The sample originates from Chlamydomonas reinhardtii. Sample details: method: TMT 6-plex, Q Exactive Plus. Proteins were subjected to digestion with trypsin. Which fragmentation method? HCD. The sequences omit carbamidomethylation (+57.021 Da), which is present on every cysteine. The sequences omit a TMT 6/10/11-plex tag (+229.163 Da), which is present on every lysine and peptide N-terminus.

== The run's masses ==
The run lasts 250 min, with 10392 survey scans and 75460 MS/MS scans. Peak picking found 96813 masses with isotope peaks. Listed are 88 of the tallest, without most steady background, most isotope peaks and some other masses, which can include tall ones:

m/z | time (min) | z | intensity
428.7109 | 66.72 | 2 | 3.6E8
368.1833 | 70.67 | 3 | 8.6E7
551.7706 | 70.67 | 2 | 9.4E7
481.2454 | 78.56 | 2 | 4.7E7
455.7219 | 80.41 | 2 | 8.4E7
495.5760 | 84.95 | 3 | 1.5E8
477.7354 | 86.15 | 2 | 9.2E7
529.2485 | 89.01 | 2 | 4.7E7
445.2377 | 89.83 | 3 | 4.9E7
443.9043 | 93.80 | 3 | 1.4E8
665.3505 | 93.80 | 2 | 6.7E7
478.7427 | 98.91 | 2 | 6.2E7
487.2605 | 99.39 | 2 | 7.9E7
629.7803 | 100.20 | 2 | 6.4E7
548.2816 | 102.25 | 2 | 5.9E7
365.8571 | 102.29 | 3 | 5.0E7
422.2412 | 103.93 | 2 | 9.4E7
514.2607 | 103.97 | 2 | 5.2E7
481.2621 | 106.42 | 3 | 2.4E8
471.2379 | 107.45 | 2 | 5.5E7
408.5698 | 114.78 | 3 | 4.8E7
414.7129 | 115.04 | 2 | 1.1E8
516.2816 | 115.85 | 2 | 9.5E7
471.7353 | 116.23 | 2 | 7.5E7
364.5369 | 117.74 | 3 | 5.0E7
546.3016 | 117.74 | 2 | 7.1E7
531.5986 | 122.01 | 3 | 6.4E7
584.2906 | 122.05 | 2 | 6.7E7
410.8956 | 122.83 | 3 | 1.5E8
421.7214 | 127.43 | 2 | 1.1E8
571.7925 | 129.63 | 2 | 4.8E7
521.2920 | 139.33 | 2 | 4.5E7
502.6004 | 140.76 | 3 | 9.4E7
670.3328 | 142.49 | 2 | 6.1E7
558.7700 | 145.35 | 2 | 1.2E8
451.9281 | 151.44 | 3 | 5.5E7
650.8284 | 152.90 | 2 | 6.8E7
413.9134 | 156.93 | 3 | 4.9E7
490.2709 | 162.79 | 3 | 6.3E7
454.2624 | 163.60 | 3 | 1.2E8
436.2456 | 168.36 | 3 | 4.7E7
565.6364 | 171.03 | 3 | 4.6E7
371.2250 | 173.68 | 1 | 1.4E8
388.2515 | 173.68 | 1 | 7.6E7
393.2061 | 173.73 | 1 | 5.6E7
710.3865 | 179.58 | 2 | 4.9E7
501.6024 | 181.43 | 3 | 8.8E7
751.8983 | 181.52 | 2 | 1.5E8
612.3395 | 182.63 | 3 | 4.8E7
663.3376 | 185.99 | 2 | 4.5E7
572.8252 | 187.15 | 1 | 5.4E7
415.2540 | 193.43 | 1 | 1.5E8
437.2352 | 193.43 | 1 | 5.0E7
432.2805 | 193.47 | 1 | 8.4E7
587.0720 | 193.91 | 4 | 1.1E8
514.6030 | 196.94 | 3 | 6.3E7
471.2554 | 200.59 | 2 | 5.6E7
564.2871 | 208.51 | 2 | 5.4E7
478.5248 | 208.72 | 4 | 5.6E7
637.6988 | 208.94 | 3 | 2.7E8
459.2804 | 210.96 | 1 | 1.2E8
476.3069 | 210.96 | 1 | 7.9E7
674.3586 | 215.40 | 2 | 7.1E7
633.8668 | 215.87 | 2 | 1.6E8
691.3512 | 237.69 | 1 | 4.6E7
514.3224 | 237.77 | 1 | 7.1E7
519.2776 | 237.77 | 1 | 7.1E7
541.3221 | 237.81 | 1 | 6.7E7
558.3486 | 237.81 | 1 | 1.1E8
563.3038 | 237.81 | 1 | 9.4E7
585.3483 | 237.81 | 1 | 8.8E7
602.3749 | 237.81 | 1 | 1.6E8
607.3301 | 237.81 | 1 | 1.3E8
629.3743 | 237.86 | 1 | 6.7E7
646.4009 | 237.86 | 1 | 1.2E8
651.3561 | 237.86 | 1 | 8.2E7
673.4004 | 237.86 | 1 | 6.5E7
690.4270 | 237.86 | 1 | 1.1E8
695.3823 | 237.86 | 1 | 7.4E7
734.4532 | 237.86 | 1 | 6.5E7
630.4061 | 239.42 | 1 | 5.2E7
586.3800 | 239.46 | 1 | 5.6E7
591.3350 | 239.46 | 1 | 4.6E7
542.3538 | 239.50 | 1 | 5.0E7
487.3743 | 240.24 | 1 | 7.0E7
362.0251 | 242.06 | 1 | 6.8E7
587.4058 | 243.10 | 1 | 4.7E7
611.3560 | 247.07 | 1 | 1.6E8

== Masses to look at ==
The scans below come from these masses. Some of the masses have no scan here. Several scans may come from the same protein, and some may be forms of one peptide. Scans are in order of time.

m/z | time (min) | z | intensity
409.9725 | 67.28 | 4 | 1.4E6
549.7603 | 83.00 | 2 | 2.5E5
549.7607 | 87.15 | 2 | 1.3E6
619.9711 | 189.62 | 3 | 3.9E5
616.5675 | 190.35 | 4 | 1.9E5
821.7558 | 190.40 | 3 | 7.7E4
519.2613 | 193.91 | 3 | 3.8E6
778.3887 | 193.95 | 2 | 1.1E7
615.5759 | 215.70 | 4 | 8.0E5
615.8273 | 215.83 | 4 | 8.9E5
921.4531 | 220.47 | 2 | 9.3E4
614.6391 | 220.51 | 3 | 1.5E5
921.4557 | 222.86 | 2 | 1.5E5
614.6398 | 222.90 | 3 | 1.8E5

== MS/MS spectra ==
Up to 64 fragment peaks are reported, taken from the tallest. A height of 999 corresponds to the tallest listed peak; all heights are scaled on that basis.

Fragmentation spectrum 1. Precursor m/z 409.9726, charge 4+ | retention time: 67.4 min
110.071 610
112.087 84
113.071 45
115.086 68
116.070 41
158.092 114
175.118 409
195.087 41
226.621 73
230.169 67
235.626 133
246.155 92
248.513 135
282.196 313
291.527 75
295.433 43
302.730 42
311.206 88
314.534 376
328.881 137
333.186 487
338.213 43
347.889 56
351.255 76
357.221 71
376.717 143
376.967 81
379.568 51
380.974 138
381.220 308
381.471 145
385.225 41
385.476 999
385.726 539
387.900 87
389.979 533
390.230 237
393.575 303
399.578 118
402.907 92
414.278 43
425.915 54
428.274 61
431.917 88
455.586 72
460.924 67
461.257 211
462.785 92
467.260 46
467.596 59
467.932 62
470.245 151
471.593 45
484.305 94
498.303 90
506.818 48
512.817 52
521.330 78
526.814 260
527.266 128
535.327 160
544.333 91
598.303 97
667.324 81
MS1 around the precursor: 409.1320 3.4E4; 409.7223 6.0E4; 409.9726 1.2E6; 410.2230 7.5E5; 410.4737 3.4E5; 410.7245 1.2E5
What it could be:
1) KRES[Phospho]AGHSAR (prob. 0.99)
Source protein: Uncharacterized protein (CHLRE_03g159000v5, A0A2K3DW89)
What each peak is:
m/z 175.118: y1
m/z 246.155: y2
m/z 333.186: y3
m/z 470.245: y4
m/z 235.626: y4^2+
m/z 527.266: y5
m/z 598.303: y6
m/z 248.513: b2^3+
m/z 291.527: b3^3+
m/z 158.092: y1-NH3
m/z 226.621: y4-H2O^2+
m/z 667.324: y7-H3PO4
m/z 428.274: b3-NH3^2+
m/z 506.818: b5-H3PO4^2+
m/z 535.327: b6-H3PO4^2+
m/z 385.476: precursor-H3PO4^4+
m/z 110.071: imm(H)
m/z 112.087: imm(R-NH3)
m/z 230.169: intact tag
m/z 385.726: precursor-H3PO4^4+ 13C

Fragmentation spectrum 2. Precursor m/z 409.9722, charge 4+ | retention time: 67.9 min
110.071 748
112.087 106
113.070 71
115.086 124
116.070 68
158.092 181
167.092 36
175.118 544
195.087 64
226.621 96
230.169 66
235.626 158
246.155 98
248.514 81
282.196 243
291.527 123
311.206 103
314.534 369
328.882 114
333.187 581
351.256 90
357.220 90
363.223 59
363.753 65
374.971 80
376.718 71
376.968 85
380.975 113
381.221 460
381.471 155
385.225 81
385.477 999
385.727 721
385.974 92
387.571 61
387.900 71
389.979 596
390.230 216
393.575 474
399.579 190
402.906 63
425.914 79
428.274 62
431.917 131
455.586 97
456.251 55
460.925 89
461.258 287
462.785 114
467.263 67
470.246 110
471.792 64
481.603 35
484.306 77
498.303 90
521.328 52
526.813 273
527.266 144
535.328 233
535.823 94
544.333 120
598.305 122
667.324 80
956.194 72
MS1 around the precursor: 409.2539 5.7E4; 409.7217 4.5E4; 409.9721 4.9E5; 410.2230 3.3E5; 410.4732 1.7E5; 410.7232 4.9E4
Same precursor as scan 1. Shared peaks include that scan's b3^3+, y1, y2, y3, y4, y4^2+, y5 and y6.
What it could be:
1) KRES[Phospho]AGHSAR (prob. 0.99)
Source protein: Uncharacterized protein (CHLRE_03g159000v5, A0A2K3DW89)
What each peak is:
m/z 175.118: y1
m/z 246.155: y2
m/z 333.187: y3
m/z 470.246: y4
m/z 235.626: y4^2+
m/z 527.266: y5
m/z 598.305: y6
m/z 248.514: b2^3+
m/z 291.527: b3^3+
m/z 158.092: y1-NH3
m/z 226.621: y4-H2O^2+
m/z 667.324: y7-H3PO4
m/z 363.753: b2-NH3^2+
m/z 428.274: b3-NH3^2+
m/z 535.328: b6-H3PO4^2+
m/z 385.477: precursor-H3PO4^4+
m/z 110.071: imm(H)
m/z 112.087: imm(R-NH3)
m/z 230.169: intact tag
m/z 385.727: precursor-H3PO4^4+ 13C
m/z 385.974: precursor-H3PO4^4+ 13C2

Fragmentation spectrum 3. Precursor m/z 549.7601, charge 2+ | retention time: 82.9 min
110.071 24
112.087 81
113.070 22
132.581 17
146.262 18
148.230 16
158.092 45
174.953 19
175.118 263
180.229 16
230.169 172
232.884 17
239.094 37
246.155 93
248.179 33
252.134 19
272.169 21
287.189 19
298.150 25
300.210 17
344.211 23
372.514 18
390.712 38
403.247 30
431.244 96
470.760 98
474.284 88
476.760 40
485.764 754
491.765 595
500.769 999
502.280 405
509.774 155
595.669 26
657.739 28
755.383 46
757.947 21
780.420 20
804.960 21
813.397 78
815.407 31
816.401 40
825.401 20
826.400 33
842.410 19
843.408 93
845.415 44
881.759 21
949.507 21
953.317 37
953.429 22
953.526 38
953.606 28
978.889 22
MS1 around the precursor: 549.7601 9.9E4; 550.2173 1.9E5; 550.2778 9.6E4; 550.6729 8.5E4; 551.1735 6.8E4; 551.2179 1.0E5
What it could be:
1) GGSAPS[Phospho]SAR (prob. 0.55)
2) GGSAPSS[Phospho]AR (prob. 0.05)
3) another sequence or form (prob. 0.40)
The peaks do not settle the modification site.
Source protein: Uncharacterized protein (CHLRE_03g159000v5, A0A2K3DW89), if the peptide is right
What each peak is for the leading candidate:
m/z 175.118: y1
m/z 246.155: y2
m/z 287.189: b1
m/z 344.211: b2
m/z 431.244: b3
m/z 502.280: b4
m/z 158.092: y1-NH3
m/z 755.383: b7-H3PO4
m/z 403.247: a3
m/z 474.284: a4
m/z 500.769: precursor-H3PO4^2+
m/z 112.087: imm(R-NH3)
m/z 230.169: intact tag

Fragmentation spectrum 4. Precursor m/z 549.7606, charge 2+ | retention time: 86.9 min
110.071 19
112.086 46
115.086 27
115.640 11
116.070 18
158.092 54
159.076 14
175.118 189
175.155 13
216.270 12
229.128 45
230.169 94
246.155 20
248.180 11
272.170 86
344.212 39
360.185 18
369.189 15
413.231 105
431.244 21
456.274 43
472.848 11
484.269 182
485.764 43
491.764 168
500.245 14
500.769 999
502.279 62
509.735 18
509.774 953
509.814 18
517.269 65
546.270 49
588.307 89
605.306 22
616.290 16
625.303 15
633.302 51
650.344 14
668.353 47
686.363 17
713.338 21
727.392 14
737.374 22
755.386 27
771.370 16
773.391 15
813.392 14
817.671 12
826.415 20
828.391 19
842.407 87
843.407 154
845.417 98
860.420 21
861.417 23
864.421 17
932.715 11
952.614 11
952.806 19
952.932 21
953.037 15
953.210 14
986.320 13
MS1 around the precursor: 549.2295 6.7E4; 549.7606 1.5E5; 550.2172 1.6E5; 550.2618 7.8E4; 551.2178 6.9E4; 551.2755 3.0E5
What it could be:
1) GGS[Phospho]APSSAR (prob. 0.85)
2) another sequence or form (prob. 0.15)
Source protein: Uncharacterized protein (CHLRE_03g159000v5, A0A2K3DW89)
What each peak is:
m/z 175.118: y1
m/z 246.155: y2
m/z 517.269: y5
m/z 588.307: y6
m/z 344.212: b2
m/z 158.092: y1-NH3
m/z 229.128: y2-NH3
m/z 500.245: y5-NH3
m/z 413.231: b3-H3PO4
m/z 484.269: b4-H3PO4
m/z 668.353: b6-H3PO4
m/z 755.386: b7-H3PO4
m/z 826.415: b8-H3PO4
m/z 500.769: precursor-H3PO4^2+
m/z 159.076: internal SA
m/z 112.086: imm(R-NH3)
m/z 230.169: intact tag

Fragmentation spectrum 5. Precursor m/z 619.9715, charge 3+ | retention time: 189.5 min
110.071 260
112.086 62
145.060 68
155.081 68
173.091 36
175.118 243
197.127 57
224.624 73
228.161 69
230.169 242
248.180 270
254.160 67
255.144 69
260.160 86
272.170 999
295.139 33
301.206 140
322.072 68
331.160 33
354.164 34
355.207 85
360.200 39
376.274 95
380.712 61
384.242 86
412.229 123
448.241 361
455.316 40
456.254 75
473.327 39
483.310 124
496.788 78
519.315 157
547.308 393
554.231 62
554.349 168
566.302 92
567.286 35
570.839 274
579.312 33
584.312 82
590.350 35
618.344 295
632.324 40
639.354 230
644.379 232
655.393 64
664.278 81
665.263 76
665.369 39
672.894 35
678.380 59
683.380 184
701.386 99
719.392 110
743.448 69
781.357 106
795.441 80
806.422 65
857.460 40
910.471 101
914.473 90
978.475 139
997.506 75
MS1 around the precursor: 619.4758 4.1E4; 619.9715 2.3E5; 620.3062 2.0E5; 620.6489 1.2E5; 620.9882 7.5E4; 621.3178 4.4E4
What it could be:
1) AM[Oxidation]VATSDGVVQTT[Phospho]PR (prob. 0.99)
Source protein: Uncharacterized protein (CHLRE_03g159000v5, A0A2K3DW89)
What each peak is:
m/z 175.118: y1
m/z 272.170: y2
m/z 554.231: y4
m/z 781.357: y6
m/z 301.206: b1
m/z 448.241: b2
m/z 547.308: b3
m/z 618.344: b4
m/z 719.392: b5
m/z 806.422: b6
m/z 978.475: b8
m/z 254.160: y2-H2O
m/z 255.144: y2-NH3
m/z 355.207: y3-H3PO4
m/z 456.254: y4-H3PO4
m/z 584.312: y5-H3PO4
m/z 664.278: y5-H2O
m/z 665.263: y5-NH3
m/z 683.380: y6-H3PO4
m/z 384.242: b2-CH4SO
m/z 483.310: b3-CH4SO
m/z 554.349: b4-CH4SO
m/z 655.393: b5-CH4SO
m/z 701.386: b5-H2O
m/z 914.473: b8-CH4SO
m/z 519.315: a3
m/z 590.350: a4
m/z 155.081: internal AT-H2O
m/z 173.091: internal AT
m/z 112.086: imm(R-NH3)
m/z 230.169: intact tag

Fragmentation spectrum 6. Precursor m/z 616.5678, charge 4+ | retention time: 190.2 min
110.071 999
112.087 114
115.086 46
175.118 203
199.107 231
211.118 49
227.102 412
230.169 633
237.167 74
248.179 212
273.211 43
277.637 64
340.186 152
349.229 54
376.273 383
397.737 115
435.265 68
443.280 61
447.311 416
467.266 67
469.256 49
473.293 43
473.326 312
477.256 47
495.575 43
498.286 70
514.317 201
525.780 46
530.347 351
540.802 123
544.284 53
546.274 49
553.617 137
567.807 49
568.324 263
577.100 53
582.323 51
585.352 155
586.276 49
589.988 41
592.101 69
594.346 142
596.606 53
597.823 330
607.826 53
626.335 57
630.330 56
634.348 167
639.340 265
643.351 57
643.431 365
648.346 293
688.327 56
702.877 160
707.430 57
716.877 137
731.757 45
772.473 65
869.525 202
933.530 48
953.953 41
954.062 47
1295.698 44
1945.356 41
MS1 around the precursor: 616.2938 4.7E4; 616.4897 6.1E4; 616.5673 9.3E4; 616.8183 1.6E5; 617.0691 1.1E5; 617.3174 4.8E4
What it could be:
1) ERPLS[Phospho]AQSNTHPELM[Oxidation]AK (prob. 0.98)
Source protein: Uncharacterized protein (CHLRE_06g282900v5, A8J246)
What each peak is:
m/z 376.273: y1
m/z 447.311: y2
m/z 594.346: y3
m/z 707.430: y4
m/z 933.530: y6
m/z 467.266: y6^2+
m/z 546.274: b7^2+
m/z 586.276: b13^3+
m/z 530.347: y3-CH4SO
m/z 643.431: y4-CH4SO
m/z 772.473: y5-CH4SO
m/z 869.525: y6-CH4SO
m/z 435.265: y6-CH4SO^2+
m/z 498.286: b2-NH3
m/z 397.737: b5-H3PO4^2+
m/z 540.802: b8-H3PO4^2+
m/z 597.823: b9-H3PO4^2+
m/z 648.346: b10-H3PO4^2+
m/z 688.327: b10-H2O^2+
m/z 716.877: b11-H3PO4^2+
m/z 340.186: internal PEL
m/z 110.071: imm(H)
m/z 112.087: imm(R-NH3)
m/z 230.169: intact tag

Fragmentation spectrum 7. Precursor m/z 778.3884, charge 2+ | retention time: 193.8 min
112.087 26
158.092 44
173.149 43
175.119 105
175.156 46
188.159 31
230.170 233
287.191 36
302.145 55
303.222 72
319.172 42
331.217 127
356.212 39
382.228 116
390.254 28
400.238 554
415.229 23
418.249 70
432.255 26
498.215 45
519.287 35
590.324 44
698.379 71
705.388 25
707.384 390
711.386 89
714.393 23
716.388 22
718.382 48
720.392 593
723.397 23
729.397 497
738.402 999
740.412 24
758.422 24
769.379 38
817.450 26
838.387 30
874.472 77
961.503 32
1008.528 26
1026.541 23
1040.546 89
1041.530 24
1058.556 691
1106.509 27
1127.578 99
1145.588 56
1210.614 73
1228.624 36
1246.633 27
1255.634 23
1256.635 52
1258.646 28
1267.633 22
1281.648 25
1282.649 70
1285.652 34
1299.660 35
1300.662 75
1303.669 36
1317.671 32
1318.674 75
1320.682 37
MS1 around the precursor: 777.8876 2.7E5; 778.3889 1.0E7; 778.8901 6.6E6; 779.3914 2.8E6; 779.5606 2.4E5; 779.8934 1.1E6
What it could be:
1) T[Phospho]SPSGVQASIGSR (prob. 0.90)
Source protein: Uncharacterized protein (CHLRE_01g009500v5, A0A2K3E5B6)
What each peak is:
m/z 175.119: y1
m/z 319.172: y3
m/z 432.255: y4
m/z 519.287: y5
m/z 590.324: y6
m/z 718.382: y7
m/z 817.450: y8
m/z 874.472: y9
m/z 961.503: y10
m/z 1058.556: y11
m/z 1145.588: y12
m/z 498.215: b2
m/z 838.387: b6
m/z 158.092: y1-NH3
m/z 302.145: y3-NH3
m/z 415.229: y4-NH3
m/z 1040.546: y11-H2O
m/z 1041.530: y11-NH3
m/z 1127.578: y12-H2O
m/z 400.238: b2-H3PO4
m/z 740.412: b6-H3PO4
m/z 1026.541: b9-H3PO4
m/z 1106.509: b9-H2O
m/z 729.397: precursor-H3PO4^2+
m/z 769.379: precursor-H2O^2+
m/z 112.087: imm(R-NH3)
m/z 230.170: intact tag

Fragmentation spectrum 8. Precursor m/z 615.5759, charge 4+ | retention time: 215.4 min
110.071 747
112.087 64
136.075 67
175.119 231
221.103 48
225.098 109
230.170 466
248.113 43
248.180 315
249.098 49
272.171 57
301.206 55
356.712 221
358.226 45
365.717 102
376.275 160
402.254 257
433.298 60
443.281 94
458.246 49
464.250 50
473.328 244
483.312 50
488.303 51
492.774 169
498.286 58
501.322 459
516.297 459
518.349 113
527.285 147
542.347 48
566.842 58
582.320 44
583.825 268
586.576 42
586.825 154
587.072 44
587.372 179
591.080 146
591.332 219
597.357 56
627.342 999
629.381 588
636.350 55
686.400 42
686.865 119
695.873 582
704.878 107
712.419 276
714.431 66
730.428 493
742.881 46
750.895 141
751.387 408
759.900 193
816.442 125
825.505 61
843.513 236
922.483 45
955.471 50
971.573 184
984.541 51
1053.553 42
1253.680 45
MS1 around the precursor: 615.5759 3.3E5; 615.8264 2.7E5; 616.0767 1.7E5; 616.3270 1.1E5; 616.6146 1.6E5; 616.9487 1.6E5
What it could be:
1) ATVQTLQHSLS[Phospho]GHEKER (prob. 0.99)
Source protein: Arf-GAP domain-containing protein (CHLRE_17g715350v5, A0A2K3CPX1)
What each peak is:
m/z 175.119: y1
m/z 984.541: y6
m/z 492.774: y6^2+
m/z 301.206: b1
m/z 402.254: b2
m/z 501.322: b3
m/z 629.381: b4
m/z 730.428: b5
m/z 843.513: b6
m/z 971.573: b7
m/z 1053.553: y7-H3PO4
m/z 527.285: y7-H3PO4^2+
m/z 583.825: y8-H3PO4^2+
m/z 1253.680: y9-H3PO4
m/z 627.342: y9-H3PO4^2+
m/z 695.873: y10-H3PO4^2+
m/z 759.900: y11-H3PO4^2+
m/z 816.442: y12-H3PO4^2+
m/z 483.312: b3-H2O
m/z 712.419: b5-H2O
m/z 825.505: b6-H2O
m/z 473.328: a3
m/z 591.080: precursor-H3PO4^4+
m/z 225.098: internal HS
m/z 110.071: imm(H)
m/z 112.087: imm(R-NH3)
m/z 230.170: intact tag
m/z 591.332: precursor-H3PO4^4+ 13C

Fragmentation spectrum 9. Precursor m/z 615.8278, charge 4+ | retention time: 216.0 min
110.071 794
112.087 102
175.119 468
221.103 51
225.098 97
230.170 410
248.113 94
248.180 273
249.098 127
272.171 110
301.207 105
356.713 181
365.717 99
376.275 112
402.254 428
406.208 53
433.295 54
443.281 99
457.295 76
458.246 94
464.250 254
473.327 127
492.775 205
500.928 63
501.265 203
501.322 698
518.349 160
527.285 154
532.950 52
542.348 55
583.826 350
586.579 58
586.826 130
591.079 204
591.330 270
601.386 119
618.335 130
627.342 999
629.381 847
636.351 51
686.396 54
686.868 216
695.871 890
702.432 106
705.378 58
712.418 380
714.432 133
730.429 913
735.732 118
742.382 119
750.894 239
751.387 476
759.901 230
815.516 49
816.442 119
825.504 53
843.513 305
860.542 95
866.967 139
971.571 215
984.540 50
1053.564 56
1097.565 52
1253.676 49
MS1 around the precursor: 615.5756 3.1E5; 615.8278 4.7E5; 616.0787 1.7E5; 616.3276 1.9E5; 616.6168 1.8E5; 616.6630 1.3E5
What it could be:
1) ATVQTLQHSLS[Phospho]GHEKER with an M+1 precursor (prob. 0.99)
Source protein: Arf-GAP domain-containing protein (CHLRE_17g715350v5, A0A2K3CPX1)
What each peak is:
m/z 175.119: y1
m/z 984.540: y6
m/z 492.775: y6^2+
m/z 301.207: b1
m/z 402.254: b2
m/z 501.322: b3
m/z 629.381: b4
m/z 730.429: b5
m/z 843.513: b6
m/z 971.571: b7
m/z 1053.564: y7-H3PO4
m/z 527.285: y7-H3PO4^2+
m/z 583.826: y8-H3PO4^2+
m/z 1253.676: y9-H3PO4
m/z 627.342: y9-H3PO4^2+
m/z 695.871: y10-H3PO4^2+
m/z 759.901: y11-H3PO4^2+
m/z 816.442: y12-H3PO4^2+
m/z 866.967: y13-H3PO4^2+
m/z 712.418: b5-H2O
m/z 825.504: b6-H2O
m/z 473.327: a3
m/z 601.386: a4
m/z 702.432: a5
m/z 815.516: a6
m/z 591.079: precursor-H3PO4^4+
m/z 225.098: internal HS
m/z 110.071: imm(H)
m/z 112.087: imm(R-NH3)
m/z 230.170: intact tag
m/z 591.330: precursor-H3PO4^4+ 13C

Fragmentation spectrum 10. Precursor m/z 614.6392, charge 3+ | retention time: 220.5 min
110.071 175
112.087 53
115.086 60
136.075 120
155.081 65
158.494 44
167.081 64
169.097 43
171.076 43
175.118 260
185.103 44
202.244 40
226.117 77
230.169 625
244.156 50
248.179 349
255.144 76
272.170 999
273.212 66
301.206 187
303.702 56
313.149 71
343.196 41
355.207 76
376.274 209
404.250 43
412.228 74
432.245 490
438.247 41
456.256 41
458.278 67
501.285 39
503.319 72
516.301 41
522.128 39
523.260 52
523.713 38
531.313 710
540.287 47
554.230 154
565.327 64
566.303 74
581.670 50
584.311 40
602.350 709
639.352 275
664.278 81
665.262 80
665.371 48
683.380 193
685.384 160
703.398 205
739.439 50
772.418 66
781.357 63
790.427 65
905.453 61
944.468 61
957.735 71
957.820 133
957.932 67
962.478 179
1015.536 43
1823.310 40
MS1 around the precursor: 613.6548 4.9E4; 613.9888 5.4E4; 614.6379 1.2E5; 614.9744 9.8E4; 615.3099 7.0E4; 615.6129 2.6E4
Relative to scan 5, the neutral mass is about 16.00 Da lighter. Shared peaks include scan 5's b1, y1, y2, y4 and y6. Moved by the same mass: scan 5's b2 to 432.245, b3 to 531.313, b4 to 602.350, b5 to 703.398, b6 to 790.427.
What it could be:
1) AMVATSDGVVQTT[Phospho]PR (prob. 0.98)
Source protein: Uncharacterized protein (CHLRE_03g159000v5, A0A2K3DW89)
What each peak is:
m/z 175.118: y1
m/z 272.170: y2
m/z 554.230: y4
m/z 781.357: y6
m/z 301.206: b1
m/z 432.245: b2
m/z 531.313: b3
m/z 602.350: b4
m/z 703.398: b5
m/z 790.427: b6
m/z 905.453: b7
m/z 962.478: b8
m/z 255.144: y2-NH3
m/z 355.207: y3-H3PO4
m/z 456.256: y4-H3PO4
m/z 584.311: y5-H3PO4
m/z 664.278: y5-H2O
m/z 665.262: y5-NH3
m/z 683.380: y6-H3PO4
m/z 685.384: b5-H2O
m/z 772.418: b6-H2O
m/z 944.468: b8-H2O
m/z 273.212: a1
m/z 404.250: a2
m/z 503.319: a3
m/z 112.087: imm(R-NH3)
m/z 230.169: intact tag

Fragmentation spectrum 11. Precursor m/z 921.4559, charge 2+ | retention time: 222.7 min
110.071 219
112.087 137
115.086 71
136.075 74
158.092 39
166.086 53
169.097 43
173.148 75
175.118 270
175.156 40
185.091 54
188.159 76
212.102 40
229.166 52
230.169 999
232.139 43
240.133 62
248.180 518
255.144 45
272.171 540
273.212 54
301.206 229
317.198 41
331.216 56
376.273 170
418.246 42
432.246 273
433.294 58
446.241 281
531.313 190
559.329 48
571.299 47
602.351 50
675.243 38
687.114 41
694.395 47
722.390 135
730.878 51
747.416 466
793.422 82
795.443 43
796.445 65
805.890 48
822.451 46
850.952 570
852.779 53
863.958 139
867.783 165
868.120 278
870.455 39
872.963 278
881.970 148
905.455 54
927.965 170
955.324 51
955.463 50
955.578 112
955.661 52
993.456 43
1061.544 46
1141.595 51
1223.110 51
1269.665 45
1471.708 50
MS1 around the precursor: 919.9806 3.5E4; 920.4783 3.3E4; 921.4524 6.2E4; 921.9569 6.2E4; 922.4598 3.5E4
Same neutral mass as scan 10, at another charge, but 2 min later. The peaks in common include scan 10's b1, b2, b3, b4, b7, y1 and y2.
What it could be:
1) AMVATSDGVVQTT[Phospho]PR (prob. 0.90)
2) AMVATSDGVVQT[Phospho]TPR (prob. 0.10)
The peaks do not settle the modification site.
Source protein: Uncharacterized protein (CHLRE_03g159000v5, A0A2K3DW89)
What each peak is for the leading candidate:
m/z 175.118: y1
m/z 272.171: y2
m/z 301.206: b1
m/z 432.246: b2
m/z 531.313: b3
m/z 602.351: b4
m/z 905.455: b7
m/z 1061.544: b9
m/z 158.092: y1-NH3
m/z 255.144: y2-NH3
m/z 273.212: a1
m/z 112.087: imm(R-NH3)
m/z 230.169: intact tag

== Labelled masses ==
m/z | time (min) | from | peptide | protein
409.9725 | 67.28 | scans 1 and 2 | KRES[Phospho]AGHSAR | Uncharacterized protein (A0A2K3DW89)
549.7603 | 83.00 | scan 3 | GGSAPS[Phospho]SAR (uncertain) | Uncharacterized protein (A0A2K3DW89), if the peptide is right
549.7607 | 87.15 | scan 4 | GGS[Phospho]APSSAR | Uncharacterized protein (A0A2K3DW89)
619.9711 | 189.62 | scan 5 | AM[Oxidation]VATSDGVVQTT[Phospho]PR | Uncharacterized protein (A0A2K3DW89)
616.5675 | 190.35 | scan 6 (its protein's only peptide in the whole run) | ERPLS[Phospho]AQSNTHPELM[Oxidation]AK | Uncharacterized protein (A8J246) (rests on one peptide)
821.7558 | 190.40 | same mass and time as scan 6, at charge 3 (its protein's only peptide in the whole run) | ERPLS[Phospho]AQSNTHPELM[Oxidation]AK | Uncharacterized protein (A8J246) (rests on one peptide)
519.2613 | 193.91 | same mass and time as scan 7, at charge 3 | T[Phospho]SPSGVQASIGSR | Uncharacterized protein (A0A2K3E5B6)
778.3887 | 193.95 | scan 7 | T[Phospho]SPSGVQASIGSR | Uncharacterized protein (A0A2K3E5B6)
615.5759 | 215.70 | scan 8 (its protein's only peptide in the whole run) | ATVQTLQHSLS[Phospho]GHEKER | Arf-GAP domain-containing protein (A0A2K3CPX1) (rests on one peptide)
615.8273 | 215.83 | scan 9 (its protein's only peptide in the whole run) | ATVQTLQHSLS[Phospho]GHEKER with an M+1 precursor | Arf-GAP domain-containing protein (A0A2K3CPX1) (rests on one peptide)
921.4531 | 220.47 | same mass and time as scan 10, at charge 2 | AMVATSDGVVQTT[Phospho]PR | Uncharacterized protein (A0A2K3DW89)
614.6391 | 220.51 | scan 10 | AMVATSDGVVQTT[Phospho]PR | Uncharacterized protein (A0A2K3DW89)
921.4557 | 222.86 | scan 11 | AMVATSDGVVQTT[Phospho]PR (site uncertain) | Uncharacterized protein (A0A2K3DW89)
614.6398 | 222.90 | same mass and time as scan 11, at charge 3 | AMVATSDGVVQTT[Phospho]PR (site uncertain) | Uncharacterized protein (A0A2K3DW89)

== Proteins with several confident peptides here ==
- Scans 1, 2, 4, 5, 10 and 11: 3 peptides of Uncharacterized protein (CHLRE_03g159000v5, A0A2K3DW89). These scans cover residues 960-974, 998-1007 and 1190-1198 of its 1798 residues. Scan 3 may belong here too.